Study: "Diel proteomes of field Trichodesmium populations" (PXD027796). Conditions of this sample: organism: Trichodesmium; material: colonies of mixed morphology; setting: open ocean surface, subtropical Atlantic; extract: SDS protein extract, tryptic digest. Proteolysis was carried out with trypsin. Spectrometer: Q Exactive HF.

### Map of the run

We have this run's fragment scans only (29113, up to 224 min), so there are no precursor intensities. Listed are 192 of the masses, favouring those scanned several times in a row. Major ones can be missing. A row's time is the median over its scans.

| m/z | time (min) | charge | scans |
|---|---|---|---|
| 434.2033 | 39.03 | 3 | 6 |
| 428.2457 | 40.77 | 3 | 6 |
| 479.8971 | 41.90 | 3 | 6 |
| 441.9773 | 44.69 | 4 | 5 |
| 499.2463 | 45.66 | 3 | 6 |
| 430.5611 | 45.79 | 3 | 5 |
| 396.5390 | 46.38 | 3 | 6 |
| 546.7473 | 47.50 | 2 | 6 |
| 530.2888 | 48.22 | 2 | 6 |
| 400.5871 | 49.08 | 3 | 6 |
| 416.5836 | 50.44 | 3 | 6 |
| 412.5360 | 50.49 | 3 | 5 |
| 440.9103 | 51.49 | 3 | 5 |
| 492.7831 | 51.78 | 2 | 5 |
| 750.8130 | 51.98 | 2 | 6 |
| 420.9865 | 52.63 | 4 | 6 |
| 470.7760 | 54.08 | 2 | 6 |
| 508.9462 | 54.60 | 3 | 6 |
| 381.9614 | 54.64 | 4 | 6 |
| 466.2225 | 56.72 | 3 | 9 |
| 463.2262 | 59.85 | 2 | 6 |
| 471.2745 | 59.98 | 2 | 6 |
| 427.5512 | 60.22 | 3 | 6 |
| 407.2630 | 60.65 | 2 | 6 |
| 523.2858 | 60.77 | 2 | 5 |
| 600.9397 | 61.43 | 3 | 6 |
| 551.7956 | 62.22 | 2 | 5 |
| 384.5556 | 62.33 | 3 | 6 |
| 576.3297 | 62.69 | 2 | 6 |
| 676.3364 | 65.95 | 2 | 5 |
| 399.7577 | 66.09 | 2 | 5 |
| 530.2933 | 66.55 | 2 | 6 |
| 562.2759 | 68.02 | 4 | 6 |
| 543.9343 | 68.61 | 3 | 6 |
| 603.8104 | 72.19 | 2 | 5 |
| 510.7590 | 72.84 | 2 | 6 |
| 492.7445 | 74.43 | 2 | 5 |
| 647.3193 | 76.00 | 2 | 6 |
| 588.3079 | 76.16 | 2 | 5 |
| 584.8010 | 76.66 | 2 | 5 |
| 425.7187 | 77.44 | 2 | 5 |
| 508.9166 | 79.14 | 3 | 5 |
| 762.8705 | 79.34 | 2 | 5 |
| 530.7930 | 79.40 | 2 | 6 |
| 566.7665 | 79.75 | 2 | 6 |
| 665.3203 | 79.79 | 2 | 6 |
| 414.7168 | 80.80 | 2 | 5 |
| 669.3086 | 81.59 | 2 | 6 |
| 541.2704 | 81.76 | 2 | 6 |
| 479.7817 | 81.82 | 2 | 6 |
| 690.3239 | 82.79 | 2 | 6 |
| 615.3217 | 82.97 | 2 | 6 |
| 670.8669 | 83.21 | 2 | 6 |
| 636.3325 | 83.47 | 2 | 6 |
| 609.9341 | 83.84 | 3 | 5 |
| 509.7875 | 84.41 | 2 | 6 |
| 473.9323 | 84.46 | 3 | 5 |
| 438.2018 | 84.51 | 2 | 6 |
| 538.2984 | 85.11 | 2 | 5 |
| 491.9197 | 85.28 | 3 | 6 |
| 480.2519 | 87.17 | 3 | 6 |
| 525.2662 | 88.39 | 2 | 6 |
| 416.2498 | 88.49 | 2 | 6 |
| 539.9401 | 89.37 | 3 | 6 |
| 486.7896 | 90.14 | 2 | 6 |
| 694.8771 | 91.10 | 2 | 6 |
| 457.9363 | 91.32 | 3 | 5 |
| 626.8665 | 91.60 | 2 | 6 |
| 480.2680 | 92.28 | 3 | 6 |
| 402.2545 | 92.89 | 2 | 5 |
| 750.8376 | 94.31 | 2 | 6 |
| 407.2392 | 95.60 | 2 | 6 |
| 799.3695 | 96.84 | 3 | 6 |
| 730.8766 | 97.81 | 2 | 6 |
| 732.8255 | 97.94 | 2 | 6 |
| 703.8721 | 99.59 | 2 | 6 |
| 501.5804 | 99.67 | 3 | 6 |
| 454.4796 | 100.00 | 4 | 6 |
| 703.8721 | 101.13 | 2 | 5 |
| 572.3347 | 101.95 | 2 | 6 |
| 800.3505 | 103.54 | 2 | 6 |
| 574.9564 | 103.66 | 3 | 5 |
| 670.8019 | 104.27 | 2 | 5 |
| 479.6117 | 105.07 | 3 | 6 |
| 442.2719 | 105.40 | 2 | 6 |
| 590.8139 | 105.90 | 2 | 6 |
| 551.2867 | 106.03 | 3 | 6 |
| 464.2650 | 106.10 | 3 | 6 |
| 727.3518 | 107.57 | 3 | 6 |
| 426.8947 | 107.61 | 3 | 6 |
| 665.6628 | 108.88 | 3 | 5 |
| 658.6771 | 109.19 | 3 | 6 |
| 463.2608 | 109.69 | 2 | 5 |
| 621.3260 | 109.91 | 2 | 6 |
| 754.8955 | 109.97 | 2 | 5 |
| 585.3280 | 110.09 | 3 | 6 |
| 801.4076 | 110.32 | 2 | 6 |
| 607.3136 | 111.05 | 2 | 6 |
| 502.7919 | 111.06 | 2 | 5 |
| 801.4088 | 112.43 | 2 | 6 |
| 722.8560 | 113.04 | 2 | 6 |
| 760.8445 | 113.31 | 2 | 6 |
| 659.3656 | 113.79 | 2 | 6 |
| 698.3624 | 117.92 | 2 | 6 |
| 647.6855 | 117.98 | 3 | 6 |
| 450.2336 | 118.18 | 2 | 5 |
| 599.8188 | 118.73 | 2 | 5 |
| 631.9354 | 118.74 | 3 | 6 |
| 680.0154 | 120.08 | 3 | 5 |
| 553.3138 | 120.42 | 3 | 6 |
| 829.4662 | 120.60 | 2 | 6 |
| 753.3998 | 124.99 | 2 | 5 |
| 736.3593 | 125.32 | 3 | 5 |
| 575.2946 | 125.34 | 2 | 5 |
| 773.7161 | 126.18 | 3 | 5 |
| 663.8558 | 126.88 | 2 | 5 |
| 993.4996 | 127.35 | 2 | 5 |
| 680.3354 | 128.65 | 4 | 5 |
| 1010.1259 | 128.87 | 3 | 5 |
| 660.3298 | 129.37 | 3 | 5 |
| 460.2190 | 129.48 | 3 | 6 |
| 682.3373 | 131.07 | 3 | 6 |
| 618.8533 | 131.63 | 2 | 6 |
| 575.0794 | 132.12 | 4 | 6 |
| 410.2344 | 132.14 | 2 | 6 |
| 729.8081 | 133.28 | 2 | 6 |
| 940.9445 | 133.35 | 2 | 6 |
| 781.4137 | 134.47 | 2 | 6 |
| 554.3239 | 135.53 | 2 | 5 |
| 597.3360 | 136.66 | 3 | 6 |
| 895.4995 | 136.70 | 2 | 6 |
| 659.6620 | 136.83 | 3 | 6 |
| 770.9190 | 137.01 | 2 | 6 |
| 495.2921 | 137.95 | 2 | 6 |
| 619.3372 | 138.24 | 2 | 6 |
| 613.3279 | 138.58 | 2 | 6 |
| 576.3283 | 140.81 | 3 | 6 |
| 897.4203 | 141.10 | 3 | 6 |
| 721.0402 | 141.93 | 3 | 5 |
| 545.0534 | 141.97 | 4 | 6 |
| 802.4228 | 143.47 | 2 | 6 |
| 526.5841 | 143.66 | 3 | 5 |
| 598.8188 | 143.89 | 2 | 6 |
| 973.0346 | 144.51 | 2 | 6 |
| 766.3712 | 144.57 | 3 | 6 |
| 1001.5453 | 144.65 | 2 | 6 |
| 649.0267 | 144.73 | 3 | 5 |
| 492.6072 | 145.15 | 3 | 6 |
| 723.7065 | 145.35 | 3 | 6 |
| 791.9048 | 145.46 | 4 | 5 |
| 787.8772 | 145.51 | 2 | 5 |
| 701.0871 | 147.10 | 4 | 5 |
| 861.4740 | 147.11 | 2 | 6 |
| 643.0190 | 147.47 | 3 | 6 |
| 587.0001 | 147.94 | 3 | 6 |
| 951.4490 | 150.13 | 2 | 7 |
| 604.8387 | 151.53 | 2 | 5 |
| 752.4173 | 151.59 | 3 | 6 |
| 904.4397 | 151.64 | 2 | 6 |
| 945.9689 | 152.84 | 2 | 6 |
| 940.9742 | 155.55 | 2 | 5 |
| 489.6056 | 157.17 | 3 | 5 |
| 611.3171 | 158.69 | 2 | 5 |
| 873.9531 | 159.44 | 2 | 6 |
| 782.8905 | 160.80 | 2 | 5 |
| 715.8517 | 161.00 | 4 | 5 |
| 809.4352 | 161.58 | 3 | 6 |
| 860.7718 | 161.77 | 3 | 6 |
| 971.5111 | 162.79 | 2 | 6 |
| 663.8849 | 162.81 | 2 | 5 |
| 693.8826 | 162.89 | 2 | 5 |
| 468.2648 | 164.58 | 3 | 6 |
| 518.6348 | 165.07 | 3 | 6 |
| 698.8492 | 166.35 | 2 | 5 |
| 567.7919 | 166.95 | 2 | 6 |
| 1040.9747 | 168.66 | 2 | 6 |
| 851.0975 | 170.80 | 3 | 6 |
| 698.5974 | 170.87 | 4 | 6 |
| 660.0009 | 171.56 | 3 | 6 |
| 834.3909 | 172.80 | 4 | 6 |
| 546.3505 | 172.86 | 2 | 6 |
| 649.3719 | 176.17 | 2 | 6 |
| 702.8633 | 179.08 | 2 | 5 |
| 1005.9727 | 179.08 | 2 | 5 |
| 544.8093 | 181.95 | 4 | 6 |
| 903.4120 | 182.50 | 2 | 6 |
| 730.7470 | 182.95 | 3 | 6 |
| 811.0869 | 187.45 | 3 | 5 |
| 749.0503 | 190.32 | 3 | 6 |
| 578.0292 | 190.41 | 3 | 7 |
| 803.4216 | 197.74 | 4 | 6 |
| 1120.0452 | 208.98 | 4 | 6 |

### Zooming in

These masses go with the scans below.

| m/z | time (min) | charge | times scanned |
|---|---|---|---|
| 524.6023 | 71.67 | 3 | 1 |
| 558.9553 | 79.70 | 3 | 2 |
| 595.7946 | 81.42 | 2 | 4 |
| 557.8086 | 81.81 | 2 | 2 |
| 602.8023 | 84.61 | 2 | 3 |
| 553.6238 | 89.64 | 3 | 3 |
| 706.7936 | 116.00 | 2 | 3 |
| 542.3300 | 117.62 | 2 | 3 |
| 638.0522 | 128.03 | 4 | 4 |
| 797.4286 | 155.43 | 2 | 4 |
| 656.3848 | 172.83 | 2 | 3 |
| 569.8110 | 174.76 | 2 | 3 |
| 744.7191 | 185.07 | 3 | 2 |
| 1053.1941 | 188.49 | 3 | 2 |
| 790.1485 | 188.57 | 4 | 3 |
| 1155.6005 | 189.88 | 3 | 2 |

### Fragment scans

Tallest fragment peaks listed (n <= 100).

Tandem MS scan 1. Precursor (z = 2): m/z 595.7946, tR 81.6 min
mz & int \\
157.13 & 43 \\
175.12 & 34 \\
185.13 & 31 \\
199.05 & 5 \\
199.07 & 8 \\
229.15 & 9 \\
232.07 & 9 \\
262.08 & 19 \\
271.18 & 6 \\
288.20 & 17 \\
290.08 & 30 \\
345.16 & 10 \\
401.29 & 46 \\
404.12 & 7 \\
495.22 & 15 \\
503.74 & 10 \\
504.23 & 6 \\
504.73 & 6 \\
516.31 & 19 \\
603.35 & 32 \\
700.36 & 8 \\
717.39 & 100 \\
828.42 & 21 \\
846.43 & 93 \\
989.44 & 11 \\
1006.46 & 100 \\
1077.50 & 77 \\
Labelled peaks: y6 at 717.39; y8 at 1006.46; y7 at 846.43; y9 at 1077.50; a2 at 157.13; y1 at 175.12; y5 at 603.35; b2 at 185.13; int C[Carbamidomethyl]E at 290.08; y7-H2O at 828.42; int C[Carbamidomethyl]E-CO at 262.08; y8-NH3 2+ at 495.22; y8-NH3 at 989.44; y8 2+ at 503.74; b3 at 345.16; int AC[Carbamidomethyl] at 232.07; y6-NH3 at 700.36; int C[Carbamidomethyl]EN at 404.12
Interpretation: LAC[Carbamidomethyl]ENTDLVR [98%]

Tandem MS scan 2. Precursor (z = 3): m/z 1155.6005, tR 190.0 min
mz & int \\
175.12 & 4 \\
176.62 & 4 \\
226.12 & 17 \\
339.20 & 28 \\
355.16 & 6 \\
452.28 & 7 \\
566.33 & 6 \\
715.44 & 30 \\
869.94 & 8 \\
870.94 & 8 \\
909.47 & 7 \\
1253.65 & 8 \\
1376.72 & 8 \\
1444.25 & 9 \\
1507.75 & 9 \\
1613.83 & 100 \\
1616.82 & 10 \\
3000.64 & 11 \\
Labelled peaks: -
Interpretation: unknown

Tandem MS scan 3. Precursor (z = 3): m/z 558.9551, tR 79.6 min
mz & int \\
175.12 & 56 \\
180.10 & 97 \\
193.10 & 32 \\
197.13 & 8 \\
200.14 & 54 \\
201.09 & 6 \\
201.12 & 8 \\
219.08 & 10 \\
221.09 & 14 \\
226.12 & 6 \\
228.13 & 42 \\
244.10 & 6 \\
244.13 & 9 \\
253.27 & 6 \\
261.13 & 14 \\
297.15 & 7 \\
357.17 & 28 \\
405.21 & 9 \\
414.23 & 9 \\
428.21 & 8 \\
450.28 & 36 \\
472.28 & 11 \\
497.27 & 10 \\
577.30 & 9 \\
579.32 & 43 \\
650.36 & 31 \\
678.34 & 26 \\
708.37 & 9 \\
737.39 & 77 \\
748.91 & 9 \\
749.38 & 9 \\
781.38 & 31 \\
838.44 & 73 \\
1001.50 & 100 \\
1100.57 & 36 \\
Labelled peaks: y8 at 1001.50; y6 at 737.39; y7 at 838.44; y1 at 175.12; y4 at 579.32; y3 at 450.28; y9 at 1100.57; y13 2+ at 781.38; y5 at 650.36; b2 at 261.13; int M[Oxidation]A at 219.08; int DK at 244.13; int ADKV at 414.23; int EFK at 405.21; b2-CH4SO at 197.13; int AE at 201.09
Interpretation: IM[Oxidation]ADKVYTSAEFKR [99%]

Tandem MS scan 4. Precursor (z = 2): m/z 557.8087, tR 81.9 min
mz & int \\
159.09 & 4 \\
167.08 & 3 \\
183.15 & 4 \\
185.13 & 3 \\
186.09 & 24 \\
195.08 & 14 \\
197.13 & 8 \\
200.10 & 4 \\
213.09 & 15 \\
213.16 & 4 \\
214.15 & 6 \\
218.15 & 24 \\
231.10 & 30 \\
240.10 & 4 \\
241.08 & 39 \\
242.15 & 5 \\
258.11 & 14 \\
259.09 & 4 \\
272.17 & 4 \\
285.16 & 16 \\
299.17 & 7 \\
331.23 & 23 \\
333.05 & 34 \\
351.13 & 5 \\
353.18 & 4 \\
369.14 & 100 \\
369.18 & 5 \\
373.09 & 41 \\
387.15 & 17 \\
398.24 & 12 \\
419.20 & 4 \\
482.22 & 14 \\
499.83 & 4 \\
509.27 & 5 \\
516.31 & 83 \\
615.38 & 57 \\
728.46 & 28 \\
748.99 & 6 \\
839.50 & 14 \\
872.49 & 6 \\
Labelled peaks: b3-H2O at 369.14; y5 at 516.31; y6 at 615.38; b2-H2O at 241.08; a2 at 231.10; y7 at 728.46; int GQ at 186.09; y2 at 218.15; y3 at 331.23; b3 at 387.15; int VGQ at 285.16; y8-NH3 at 839.50; int EQ at 258.11; b4-H2O at 482.22; int QLVG at 398.24; int GQI at 299.17; int QL-CO at 214.15; int QL at 242.15; int LV at 213.16; b2 at 259.09; int EQ-H2O at 240.10; int IA at 185.13
Interpretation: EEQLVGQIAK [99%]

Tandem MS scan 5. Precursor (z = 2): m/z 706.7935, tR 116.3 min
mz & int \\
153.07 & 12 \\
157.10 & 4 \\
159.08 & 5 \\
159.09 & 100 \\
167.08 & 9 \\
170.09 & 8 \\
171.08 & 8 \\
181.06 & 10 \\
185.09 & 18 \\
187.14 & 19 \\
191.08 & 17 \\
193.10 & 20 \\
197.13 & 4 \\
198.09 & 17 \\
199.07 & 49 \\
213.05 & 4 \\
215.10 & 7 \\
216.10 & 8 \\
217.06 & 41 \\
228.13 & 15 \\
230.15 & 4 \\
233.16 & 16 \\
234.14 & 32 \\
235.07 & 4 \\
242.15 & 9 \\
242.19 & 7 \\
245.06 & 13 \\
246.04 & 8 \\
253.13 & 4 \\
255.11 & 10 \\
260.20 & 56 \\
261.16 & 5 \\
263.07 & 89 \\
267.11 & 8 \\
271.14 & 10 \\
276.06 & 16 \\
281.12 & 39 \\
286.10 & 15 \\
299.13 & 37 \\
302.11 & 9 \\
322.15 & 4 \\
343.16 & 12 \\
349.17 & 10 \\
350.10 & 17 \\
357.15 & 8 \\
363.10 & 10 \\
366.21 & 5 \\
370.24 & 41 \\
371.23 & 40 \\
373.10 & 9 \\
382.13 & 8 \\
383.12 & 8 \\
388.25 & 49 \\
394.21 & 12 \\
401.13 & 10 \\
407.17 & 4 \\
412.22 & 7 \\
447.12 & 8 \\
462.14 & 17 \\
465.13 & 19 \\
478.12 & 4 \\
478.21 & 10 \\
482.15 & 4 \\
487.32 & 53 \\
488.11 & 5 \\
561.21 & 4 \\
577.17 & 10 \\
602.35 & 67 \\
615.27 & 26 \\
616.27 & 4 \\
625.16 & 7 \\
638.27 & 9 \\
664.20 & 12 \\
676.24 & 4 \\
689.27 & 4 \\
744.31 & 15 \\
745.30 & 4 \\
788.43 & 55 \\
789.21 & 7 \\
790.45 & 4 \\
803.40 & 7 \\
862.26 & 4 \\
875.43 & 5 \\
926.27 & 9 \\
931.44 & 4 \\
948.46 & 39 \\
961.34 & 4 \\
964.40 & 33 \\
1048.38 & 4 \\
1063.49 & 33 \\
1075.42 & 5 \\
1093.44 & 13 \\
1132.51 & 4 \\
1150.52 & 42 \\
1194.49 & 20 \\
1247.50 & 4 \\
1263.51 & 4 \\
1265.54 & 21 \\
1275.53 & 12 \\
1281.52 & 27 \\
Labelled peaks: W immonium at 159.09; b2 at 263.07; y5 at 602.35; y2 at 260.20; y6 at 788.43; y4 at 487.32; b2-CH4SO at 199.07; y3 at 388.25; y9 at 1150.52; y3-H2O at 370.24; y3-NH3 at 371.23; y7 at 948.46; y8 at 1063.49; y10 at 1265.54; b4 at 465.13; b3 at 350.10; int DC[Carbamidomethyl]W at 462.14; int DC[Carbamidomethyl] at 276.06; b3-CH4SO at 286.10; int VQ at 228.13; b2-H2O at 245.06; int DVQ at 343.16; int SDC[Carbamidomethyl] at 363.10; int DC[Carbamidomethyl]WD at 577.17; b4-CH4SO at 401.13; int QL at 242.15; b7 at 926.27; int WD at 302.11; b4-H2O at 447.12; y2-H2O at 242.19; b5 at 625.16; int DV at 215.10; b8-CH4SO at 961.34; y7-NH3 at 931.44; b7-CH4SO at 862.26; int C[Carbamidomethyl]WDV at 561.21; y9-H2O at 1132.51; a2 at 235.07; int DSDC[Carbamidomethyl] at 478.12
Interpretation: M[Oxidation]DSDC[Carbamidomethyl]WDVQLK [99%]

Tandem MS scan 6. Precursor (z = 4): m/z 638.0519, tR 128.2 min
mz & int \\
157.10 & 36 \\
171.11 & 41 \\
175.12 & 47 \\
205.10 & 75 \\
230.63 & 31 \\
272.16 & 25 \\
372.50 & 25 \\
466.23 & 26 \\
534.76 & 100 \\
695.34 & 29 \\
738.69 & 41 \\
Labelled peaks: y8 2+ at 534.76; y1 at 175.12; b2 at 171.11; y3 2+ at 230.63; y7 2+ at 466.23; b3 at 272.16
Interpretation: GITMGFVDLM[Oxidation]REDHVEQDRER [55%]; else GITM[Oxidation]GFVDLMREDHVEQDRER [35%]
Same sequence; the site is what is uncertain.

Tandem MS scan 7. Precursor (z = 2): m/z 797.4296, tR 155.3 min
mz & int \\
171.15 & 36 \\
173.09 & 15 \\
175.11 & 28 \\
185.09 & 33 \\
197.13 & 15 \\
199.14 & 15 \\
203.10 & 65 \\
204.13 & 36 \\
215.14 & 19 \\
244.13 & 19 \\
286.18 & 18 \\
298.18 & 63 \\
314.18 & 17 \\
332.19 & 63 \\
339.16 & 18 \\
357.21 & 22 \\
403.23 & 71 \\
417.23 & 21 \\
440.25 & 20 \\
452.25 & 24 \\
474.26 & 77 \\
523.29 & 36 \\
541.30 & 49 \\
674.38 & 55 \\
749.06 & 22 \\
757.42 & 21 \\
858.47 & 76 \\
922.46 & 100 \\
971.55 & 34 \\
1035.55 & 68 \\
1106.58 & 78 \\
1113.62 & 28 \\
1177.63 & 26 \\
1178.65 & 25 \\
Labelled peaks: y9 at 922.46; y11 at 1106.58; y5 at 474.26; y9-CH4SO at 858.47; y4 at 403.23; y10 at 1035.55; b2 at 203.10; y3 at 332.19; b3-H2O at 298.18; y7 at 674.38; b6-H2O at 541.30; y2 at 204.13; y10-CH4SO at 971.55; b2-H2O at 185.09; y12-CH4SO at 1113.62; a2 at 175.11; y12 at 1177.63; int LTAA at 357.21; y8-CH4SO at 757.42; b4 at 417.23; int TAA at 244.13; int TL at 215.14; int LTA at 286.18; y3-H2O at 314.18; int TL-H2O at 197.13; int TA at 173.09
Interpretation: TTLTAAITM[Oxidation]SLAAQGK [99%]

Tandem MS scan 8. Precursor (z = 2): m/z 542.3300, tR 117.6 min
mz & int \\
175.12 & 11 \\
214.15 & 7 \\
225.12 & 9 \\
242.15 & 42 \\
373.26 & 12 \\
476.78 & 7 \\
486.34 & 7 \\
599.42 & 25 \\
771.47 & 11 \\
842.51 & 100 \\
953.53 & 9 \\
Labelled peaks: y8 at 842.51; b2 at 242.15; y5 at 599.42; y3 at 373.26; y7 at 771.47; y1 at 175.12; b2-NH3 at 225.12; y9-H2O 2+ at 476.78; y4 at 486.34; a2 at 214.15
Interpretation: LQAGDLLVVR [99%]

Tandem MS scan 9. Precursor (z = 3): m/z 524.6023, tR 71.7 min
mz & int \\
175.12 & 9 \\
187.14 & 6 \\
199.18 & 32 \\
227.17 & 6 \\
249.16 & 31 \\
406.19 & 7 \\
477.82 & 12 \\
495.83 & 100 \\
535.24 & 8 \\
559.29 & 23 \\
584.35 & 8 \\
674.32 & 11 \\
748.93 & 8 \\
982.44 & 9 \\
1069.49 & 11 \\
Labelled peaks: a2 at 199.18; y5 at 559.29; y6 at 674.32; y1 at 175.12; y9 at 982.44; y10 2+ at 535.24; y7 2+ at 406.19; b2 at 227.17
Interpretation: ILYISGNHDANAQR [99%]

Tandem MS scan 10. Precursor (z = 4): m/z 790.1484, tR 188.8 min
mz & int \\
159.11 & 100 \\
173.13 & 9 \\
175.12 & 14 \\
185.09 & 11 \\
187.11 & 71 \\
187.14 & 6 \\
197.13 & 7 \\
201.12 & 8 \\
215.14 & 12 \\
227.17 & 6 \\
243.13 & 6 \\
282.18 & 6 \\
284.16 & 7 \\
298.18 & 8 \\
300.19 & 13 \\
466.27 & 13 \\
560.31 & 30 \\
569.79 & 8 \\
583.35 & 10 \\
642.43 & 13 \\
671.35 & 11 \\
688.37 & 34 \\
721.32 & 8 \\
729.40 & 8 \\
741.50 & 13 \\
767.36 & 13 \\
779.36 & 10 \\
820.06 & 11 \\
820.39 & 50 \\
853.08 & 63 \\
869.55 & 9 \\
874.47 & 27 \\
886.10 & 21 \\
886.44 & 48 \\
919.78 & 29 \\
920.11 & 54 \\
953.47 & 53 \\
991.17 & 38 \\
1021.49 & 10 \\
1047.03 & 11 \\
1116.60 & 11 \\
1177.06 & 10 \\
Labelled peaks: a2 at 159.11; b2 at 187.11; y28 3+ at 953.47; y29 3+ at 991.17; y6 at 688.37; y5 at 560.31; y8 at 874.47; y1 at 175.12; b3 at 300.19; int LE-CO at 215.14; int PS at 185.09; y6-NH3 at 671.35; y10 at 1116.60; b21 2+ at 1021.49; b24-H2O 2+ at 1177.06; int LS-CO at 173.13; int LS at 201.12; b3-H2O at 282.18; int LE at 243.13
Interpretation: SVLSTTVASADLAGRFPSGSDLESVQGSLQR + a sodium ion in place of a proton (+21.982 Da) (site open) [40%]

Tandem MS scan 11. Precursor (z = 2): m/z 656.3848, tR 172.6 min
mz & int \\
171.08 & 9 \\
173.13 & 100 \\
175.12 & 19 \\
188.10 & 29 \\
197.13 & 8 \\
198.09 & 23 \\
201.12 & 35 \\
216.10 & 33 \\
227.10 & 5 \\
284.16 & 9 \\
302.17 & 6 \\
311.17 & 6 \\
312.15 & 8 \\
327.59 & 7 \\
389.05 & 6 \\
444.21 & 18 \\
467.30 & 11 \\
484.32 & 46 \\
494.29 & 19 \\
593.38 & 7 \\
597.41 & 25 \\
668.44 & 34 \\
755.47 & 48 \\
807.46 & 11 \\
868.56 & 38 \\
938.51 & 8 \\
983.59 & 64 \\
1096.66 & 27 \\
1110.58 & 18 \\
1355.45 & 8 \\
Labelled peaks: y9 at 983.59; y7 at 755.47; y4 at 484.32; y8 at 868.56; y6 at 668.44; b2 at 216.10; a2 at 188.10; y10 at 1096.66; y5 at 597.41; b2-H2O at 198.09; y1 at 175.12; b4 at 444.21; y4-NH3 at 467.30; int PV at 197.13; b3-NH3 at 312.15; b3-H2O at 311.17
Interpretation: NTLDLSAIPVLR [99%]
Likely co-fragmented peptide: TVTAMDVVYALK/2 at m/z 655.85, with b2 at 201.12; b3 at 302.17; y4 at 494.29; y7 at 807.46; y10 at 1110.58

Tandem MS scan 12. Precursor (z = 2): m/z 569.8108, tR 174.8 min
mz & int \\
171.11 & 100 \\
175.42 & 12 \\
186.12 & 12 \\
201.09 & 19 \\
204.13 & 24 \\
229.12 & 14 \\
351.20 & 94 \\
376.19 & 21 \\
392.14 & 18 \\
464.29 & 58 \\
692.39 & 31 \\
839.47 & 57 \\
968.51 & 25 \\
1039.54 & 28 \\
Labelled peaks: b2 at 171.11; y3 at 351.20; y4 at 464.29; y7 at 839.47; y6 at 692.39; y9 at 1039.54; y8 at 968.51; y2 at 204.13; int FDI at 376.19; int AE at 201.09; int DI at 229.12; y2-H2O at 186.12
Interpretation: VAEFDIIFGK [99%]

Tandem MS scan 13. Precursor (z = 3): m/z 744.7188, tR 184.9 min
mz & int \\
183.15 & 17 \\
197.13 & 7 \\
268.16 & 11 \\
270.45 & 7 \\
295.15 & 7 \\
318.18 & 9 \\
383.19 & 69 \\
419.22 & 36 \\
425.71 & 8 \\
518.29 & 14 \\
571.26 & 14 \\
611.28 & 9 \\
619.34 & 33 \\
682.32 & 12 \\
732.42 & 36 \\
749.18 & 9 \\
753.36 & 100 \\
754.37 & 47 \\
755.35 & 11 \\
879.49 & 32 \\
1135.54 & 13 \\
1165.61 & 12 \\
Labelled peaks: int PLGD at 383.19; y4 at 419.22; y7 at 732.42; y6 at 619.34; y8 at 879.49; y5 at 518.29; int PLG at 268.16; y3 at 318.18
Interpretation: VMPMEQAAPLGDIFITVTGNK [90%]

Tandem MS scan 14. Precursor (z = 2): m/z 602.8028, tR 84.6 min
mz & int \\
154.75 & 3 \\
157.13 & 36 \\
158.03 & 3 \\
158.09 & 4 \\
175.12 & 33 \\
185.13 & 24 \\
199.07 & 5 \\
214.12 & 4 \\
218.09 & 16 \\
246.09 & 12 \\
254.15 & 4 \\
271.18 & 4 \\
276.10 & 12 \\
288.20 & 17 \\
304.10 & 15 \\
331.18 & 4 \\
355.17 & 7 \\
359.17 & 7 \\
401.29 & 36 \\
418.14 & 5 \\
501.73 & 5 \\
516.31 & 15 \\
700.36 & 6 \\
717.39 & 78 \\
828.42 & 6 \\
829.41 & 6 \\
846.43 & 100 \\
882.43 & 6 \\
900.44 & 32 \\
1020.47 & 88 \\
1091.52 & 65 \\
Against scan 1, the neutral mass is about 14.02 Da heavier. Recurring here: that scan's b2, y1, y6 and y7. Shifted by that mass: that scan's b3 to 359.17, y8 to 1020.47, y9 to 1091.52.
Labelled peaks: y7 at 846.43; y8 at 1020.47; y6 at 717.39; y9 at 1091.52; a2 at 157.13; y1 at 175.12; b2 at 185.13; int AC[Propionamide]-CO at 218.09; int C[Propionamide]E at 304.10; int C[Propionamide]E-CO at 276.10; int AC[Propionamide] at 246.09; b3 at 359.17; y7-NH3 at 829.41; y6-NH3 at 700.36; y7-H2O at 828.42; y8-H2O 2+ at 501.73; int C[Propionamide]EN at 418.14; a3 at 331.18; y1-NH3 at 158.09
Interpretation: LAC[Propionamide]ENTDLVR [90%]

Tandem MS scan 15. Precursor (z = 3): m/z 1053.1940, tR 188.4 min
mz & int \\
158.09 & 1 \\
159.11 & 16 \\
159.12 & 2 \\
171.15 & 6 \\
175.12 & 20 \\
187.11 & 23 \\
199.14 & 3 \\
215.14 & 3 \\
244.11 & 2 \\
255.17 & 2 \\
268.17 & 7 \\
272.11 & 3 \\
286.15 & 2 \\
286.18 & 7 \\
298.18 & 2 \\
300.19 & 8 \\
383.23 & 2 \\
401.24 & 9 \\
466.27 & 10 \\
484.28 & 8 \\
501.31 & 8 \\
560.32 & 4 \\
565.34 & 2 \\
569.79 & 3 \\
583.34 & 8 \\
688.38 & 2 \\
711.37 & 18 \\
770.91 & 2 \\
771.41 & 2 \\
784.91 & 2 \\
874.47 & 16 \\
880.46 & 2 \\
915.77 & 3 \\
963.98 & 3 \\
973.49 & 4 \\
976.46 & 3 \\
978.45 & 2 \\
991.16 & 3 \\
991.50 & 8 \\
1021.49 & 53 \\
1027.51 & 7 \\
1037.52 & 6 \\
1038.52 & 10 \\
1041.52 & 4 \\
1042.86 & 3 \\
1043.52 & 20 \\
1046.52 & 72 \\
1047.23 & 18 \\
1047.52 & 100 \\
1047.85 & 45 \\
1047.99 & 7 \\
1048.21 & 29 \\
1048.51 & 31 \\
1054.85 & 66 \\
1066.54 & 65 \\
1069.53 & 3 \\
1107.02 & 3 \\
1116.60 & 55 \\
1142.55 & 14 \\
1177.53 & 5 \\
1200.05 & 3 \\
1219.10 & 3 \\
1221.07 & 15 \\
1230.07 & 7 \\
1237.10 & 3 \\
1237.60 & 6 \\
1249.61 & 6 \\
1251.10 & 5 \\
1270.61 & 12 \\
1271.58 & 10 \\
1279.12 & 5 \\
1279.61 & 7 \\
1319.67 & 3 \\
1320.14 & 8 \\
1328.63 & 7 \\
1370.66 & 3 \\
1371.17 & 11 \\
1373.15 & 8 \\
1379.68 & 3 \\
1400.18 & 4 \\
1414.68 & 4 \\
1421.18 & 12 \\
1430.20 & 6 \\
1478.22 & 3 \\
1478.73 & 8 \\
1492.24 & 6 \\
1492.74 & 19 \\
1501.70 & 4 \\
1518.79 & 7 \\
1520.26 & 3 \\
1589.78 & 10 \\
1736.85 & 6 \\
Labelled peaks: precursor-NH3 3+ at 1047.52; y10 at 1116.60; b21 2+ at 1021.49; b2 at 187.11; y1 at 175.12; b30 2+ iso1 at 1492.74; a2 at 159.11; y8 at 874.47; b23 2+ at 1142.55; y28-NH3 2+ at 1421.18; int VLST at 401.24; b3 at 300.19; y29 3+ iso1 at 991.50; b30 2+ at 1492.24; y29 3+ at 991.16; b22-NH3 2+ at 1069.53; b20 2+ at 963.98; b7 at 688.38; y2-NH3 at 286.15; y1-NH3 at 158.09
Interpretation: SVLSTTVASADLAGRFPSGSDLESVQGSLQR plus a sodium ion in place of a proton (+21.982 Da), site not determined [35%]

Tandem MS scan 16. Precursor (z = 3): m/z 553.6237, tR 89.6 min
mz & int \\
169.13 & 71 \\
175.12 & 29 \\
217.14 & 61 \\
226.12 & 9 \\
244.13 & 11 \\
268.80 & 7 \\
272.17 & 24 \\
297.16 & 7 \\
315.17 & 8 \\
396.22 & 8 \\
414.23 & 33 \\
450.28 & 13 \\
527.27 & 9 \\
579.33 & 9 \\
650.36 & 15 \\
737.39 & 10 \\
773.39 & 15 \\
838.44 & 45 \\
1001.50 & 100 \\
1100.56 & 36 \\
Compared with scan 3, this peptide measures about 15.99 Da lighter. Shared peaks include scan 3's y1, y3, y4, y5, y6, y7, y8 and y9. Shifted by that mass, divided by the ion's charge: scan 3's y13 2+ to 773.39.
Labelled peaks: y8 at 1001.50; a2 at 217.14; y7 at 838.44; y9 at 1100.56; int ADKV at 414.23; y1 at 175.12; y5 at 650.36; y13 2+ at 773.39; y3 at 450.28; int DK at 244.13; y6 at 737.39; y4 at 579.33; int ADK at 315.17
Interpretation: IMADKVYTSAEFKR [99%]

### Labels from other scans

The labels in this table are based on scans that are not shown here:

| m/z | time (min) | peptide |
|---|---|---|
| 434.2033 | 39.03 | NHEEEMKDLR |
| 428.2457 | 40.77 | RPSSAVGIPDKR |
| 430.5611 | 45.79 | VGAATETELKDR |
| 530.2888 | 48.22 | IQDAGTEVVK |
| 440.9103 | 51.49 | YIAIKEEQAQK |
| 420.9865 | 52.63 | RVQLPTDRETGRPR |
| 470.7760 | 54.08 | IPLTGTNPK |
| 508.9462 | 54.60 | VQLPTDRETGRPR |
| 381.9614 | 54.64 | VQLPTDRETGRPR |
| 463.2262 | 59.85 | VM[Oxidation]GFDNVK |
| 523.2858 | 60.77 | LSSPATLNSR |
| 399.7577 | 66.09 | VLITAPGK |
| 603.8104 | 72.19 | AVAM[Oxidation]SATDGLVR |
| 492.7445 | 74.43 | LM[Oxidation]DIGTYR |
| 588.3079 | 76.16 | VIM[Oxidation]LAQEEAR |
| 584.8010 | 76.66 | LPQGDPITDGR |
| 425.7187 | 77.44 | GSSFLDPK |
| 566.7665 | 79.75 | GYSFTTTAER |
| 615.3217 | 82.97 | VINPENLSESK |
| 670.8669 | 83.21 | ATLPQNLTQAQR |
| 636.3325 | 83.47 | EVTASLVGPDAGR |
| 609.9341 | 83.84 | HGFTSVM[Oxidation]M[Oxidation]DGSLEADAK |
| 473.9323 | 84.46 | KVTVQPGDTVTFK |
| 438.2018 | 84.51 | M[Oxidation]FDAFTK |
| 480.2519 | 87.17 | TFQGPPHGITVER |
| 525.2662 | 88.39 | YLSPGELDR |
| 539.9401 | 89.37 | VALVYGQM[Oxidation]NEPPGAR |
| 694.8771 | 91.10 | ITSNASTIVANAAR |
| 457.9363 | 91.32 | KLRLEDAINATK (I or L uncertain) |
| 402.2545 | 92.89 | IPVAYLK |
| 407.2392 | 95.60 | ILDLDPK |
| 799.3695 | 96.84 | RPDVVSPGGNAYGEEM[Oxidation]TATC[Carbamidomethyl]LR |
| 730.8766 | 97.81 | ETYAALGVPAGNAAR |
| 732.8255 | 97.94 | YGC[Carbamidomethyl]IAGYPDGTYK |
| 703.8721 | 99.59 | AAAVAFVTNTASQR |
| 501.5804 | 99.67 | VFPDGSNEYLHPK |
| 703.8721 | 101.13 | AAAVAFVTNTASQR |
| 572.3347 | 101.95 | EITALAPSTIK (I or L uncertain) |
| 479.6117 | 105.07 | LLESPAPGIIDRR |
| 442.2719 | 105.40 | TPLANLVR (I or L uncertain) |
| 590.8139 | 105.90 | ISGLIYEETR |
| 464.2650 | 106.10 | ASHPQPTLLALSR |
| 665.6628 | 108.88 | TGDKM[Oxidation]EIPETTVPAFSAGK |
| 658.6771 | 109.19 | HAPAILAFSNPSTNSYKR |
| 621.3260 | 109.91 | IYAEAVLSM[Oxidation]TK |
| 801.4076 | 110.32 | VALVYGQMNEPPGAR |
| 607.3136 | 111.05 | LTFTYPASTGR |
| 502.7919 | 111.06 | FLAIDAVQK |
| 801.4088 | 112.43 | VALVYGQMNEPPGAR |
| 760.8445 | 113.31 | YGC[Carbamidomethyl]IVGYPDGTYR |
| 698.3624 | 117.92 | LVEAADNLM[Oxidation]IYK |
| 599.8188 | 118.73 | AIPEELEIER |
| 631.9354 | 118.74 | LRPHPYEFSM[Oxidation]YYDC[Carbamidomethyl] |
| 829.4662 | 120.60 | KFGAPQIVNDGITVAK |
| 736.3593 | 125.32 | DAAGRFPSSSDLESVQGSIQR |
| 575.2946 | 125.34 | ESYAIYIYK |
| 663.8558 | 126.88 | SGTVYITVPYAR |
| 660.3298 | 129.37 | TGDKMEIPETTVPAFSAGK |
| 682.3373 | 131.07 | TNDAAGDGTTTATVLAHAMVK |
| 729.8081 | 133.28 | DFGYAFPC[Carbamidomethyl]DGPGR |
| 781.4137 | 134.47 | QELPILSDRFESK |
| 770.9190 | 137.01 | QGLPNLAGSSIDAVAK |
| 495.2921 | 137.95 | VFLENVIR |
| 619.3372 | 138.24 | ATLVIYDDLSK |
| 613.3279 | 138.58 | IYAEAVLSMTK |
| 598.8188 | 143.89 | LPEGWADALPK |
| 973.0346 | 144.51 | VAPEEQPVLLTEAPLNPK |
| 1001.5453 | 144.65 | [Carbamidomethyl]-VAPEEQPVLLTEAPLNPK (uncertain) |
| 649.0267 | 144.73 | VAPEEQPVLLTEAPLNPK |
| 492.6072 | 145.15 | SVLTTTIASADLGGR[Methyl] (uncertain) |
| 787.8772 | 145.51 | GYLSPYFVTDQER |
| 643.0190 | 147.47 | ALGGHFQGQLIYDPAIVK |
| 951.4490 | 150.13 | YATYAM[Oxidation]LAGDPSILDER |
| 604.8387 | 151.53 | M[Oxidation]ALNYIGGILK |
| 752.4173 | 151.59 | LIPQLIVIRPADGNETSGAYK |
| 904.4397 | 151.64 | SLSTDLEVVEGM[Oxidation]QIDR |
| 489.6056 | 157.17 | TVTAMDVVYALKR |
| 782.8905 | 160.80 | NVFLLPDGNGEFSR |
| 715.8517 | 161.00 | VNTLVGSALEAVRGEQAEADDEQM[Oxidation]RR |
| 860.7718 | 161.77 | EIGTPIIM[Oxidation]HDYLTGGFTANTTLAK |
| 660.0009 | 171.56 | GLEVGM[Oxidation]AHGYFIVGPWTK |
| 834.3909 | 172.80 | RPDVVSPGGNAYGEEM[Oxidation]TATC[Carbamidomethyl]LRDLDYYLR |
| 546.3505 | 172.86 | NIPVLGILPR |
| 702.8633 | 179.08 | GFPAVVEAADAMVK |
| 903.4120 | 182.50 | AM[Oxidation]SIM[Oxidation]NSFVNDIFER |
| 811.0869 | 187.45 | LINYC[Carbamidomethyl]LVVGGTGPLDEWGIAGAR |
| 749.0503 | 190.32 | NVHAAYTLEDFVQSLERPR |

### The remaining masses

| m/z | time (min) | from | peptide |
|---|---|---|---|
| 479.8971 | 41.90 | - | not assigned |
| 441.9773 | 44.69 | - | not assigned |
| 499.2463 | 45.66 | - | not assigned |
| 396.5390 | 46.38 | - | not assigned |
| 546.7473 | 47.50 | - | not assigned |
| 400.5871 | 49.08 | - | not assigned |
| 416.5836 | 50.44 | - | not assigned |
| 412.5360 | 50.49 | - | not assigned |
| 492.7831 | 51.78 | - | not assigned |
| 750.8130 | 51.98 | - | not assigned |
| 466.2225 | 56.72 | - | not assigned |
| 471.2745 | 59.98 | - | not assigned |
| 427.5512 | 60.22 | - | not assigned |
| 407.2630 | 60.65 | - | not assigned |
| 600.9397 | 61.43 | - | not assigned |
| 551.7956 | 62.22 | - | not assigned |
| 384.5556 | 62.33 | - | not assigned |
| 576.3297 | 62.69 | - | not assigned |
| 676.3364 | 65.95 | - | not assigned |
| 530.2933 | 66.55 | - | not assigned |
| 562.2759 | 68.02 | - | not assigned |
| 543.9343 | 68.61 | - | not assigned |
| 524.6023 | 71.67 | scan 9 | ILYISGNHDANAQR |
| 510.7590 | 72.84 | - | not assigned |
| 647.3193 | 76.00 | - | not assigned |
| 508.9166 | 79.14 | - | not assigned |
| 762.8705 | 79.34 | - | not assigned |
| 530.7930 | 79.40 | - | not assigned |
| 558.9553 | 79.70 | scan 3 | IM[Oxidation]ADKVYTSAEFKR |
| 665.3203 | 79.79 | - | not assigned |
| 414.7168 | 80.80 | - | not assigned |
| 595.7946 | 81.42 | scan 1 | LAC[Carbamidomethyl]ENTDLVR |
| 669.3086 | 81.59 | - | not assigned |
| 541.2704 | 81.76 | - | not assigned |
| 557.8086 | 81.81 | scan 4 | EEQLVGQIAK |
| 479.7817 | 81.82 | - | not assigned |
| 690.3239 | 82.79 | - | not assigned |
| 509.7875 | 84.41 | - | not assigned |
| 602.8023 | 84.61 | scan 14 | LAC[Propionamide]ENTDLVR |
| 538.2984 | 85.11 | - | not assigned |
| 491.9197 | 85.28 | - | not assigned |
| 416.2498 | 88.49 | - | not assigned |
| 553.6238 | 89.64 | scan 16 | IMADKVYTSAEFKR |
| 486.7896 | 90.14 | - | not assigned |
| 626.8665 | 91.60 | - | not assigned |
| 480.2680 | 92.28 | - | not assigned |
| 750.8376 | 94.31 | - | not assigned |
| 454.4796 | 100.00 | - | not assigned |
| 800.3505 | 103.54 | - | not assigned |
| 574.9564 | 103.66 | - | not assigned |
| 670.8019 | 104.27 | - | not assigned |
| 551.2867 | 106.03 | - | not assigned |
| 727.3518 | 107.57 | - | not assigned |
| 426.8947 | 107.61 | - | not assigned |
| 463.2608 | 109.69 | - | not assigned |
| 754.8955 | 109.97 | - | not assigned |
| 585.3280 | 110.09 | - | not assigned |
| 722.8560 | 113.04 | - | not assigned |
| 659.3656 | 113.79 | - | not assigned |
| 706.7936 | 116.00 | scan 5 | M[Oxidation]DSDC[Carbamidomethyl]WDVQLK |
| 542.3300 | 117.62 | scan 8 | LQAGDLLVVR |
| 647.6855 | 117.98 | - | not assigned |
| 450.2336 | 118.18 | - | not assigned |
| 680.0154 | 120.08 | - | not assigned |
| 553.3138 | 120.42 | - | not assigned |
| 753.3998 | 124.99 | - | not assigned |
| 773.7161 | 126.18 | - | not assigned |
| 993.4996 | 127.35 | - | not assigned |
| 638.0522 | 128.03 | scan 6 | GITMGFVDLM[Oxidation]REDHVEQDRER (site uncertain) |
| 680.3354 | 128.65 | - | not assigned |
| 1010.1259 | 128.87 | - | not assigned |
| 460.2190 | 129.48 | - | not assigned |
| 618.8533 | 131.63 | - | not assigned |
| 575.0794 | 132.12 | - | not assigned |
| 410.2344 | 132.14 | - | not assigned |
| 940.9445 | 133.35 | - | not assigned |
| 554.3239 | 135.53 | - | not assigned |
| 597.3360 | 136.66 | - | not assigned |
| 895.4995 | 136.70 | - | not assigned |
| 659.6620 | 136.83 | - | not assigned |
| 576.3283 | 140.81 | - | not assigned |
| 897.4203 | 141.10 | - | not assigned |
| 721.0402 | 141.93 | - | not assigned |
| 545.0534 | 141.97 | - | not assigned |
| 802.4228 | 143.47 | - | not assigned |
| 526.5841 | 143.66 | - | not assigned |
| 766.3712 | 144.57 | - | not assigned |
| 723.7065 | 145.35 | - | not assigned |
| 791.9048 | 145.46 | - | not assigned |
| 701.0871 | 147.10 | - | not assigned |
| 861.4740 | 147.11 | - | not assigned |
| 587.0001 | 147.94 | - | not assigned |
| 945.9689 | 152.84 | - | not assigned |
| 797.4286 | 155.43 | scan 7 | TTLTAAITM[Oxidation]SLAAQGK |
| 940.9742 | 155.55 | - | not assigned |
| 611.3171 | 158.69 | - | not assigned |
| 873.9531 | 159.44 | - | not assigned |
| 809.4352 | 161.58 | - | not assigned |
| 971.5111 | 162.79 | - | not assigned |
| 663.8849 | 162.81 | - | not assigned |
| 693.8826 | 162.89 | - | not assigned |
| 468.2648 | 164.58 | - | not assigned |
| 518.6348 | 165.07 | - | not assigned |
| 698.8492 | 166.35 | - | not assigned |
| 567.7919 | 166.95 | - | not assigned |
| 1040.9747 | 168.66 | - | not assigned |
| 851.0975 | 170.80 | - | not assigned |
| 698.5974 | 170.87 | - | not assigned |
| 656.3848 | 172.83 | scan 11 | NTLDLSAIPVLR |
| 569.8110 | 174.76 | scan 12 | VAEFDIIFGK |
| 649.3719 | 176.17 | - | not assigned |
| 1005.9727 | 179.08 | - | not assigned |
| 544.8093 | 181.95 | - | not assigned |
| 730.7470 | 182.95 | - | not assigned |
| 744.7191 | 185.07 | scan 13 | VMPMEQAAPLGDIFITVTGNK |
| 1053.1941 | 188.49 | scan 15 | SVLSTTVASADLAGRFPSGSDLESVQGSLQR + a sodium ion in place of a proton (+21.982 Da) (site open) (only a guess) |
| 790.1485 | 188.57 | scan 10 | SVLSTTVASADLAGRFPSGSDLESVQGSLQR with a sodium ion in place of a proton (+21.982 Da) (unlocalised) (only a guess) |
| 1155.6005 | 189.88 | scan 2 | not assigned |
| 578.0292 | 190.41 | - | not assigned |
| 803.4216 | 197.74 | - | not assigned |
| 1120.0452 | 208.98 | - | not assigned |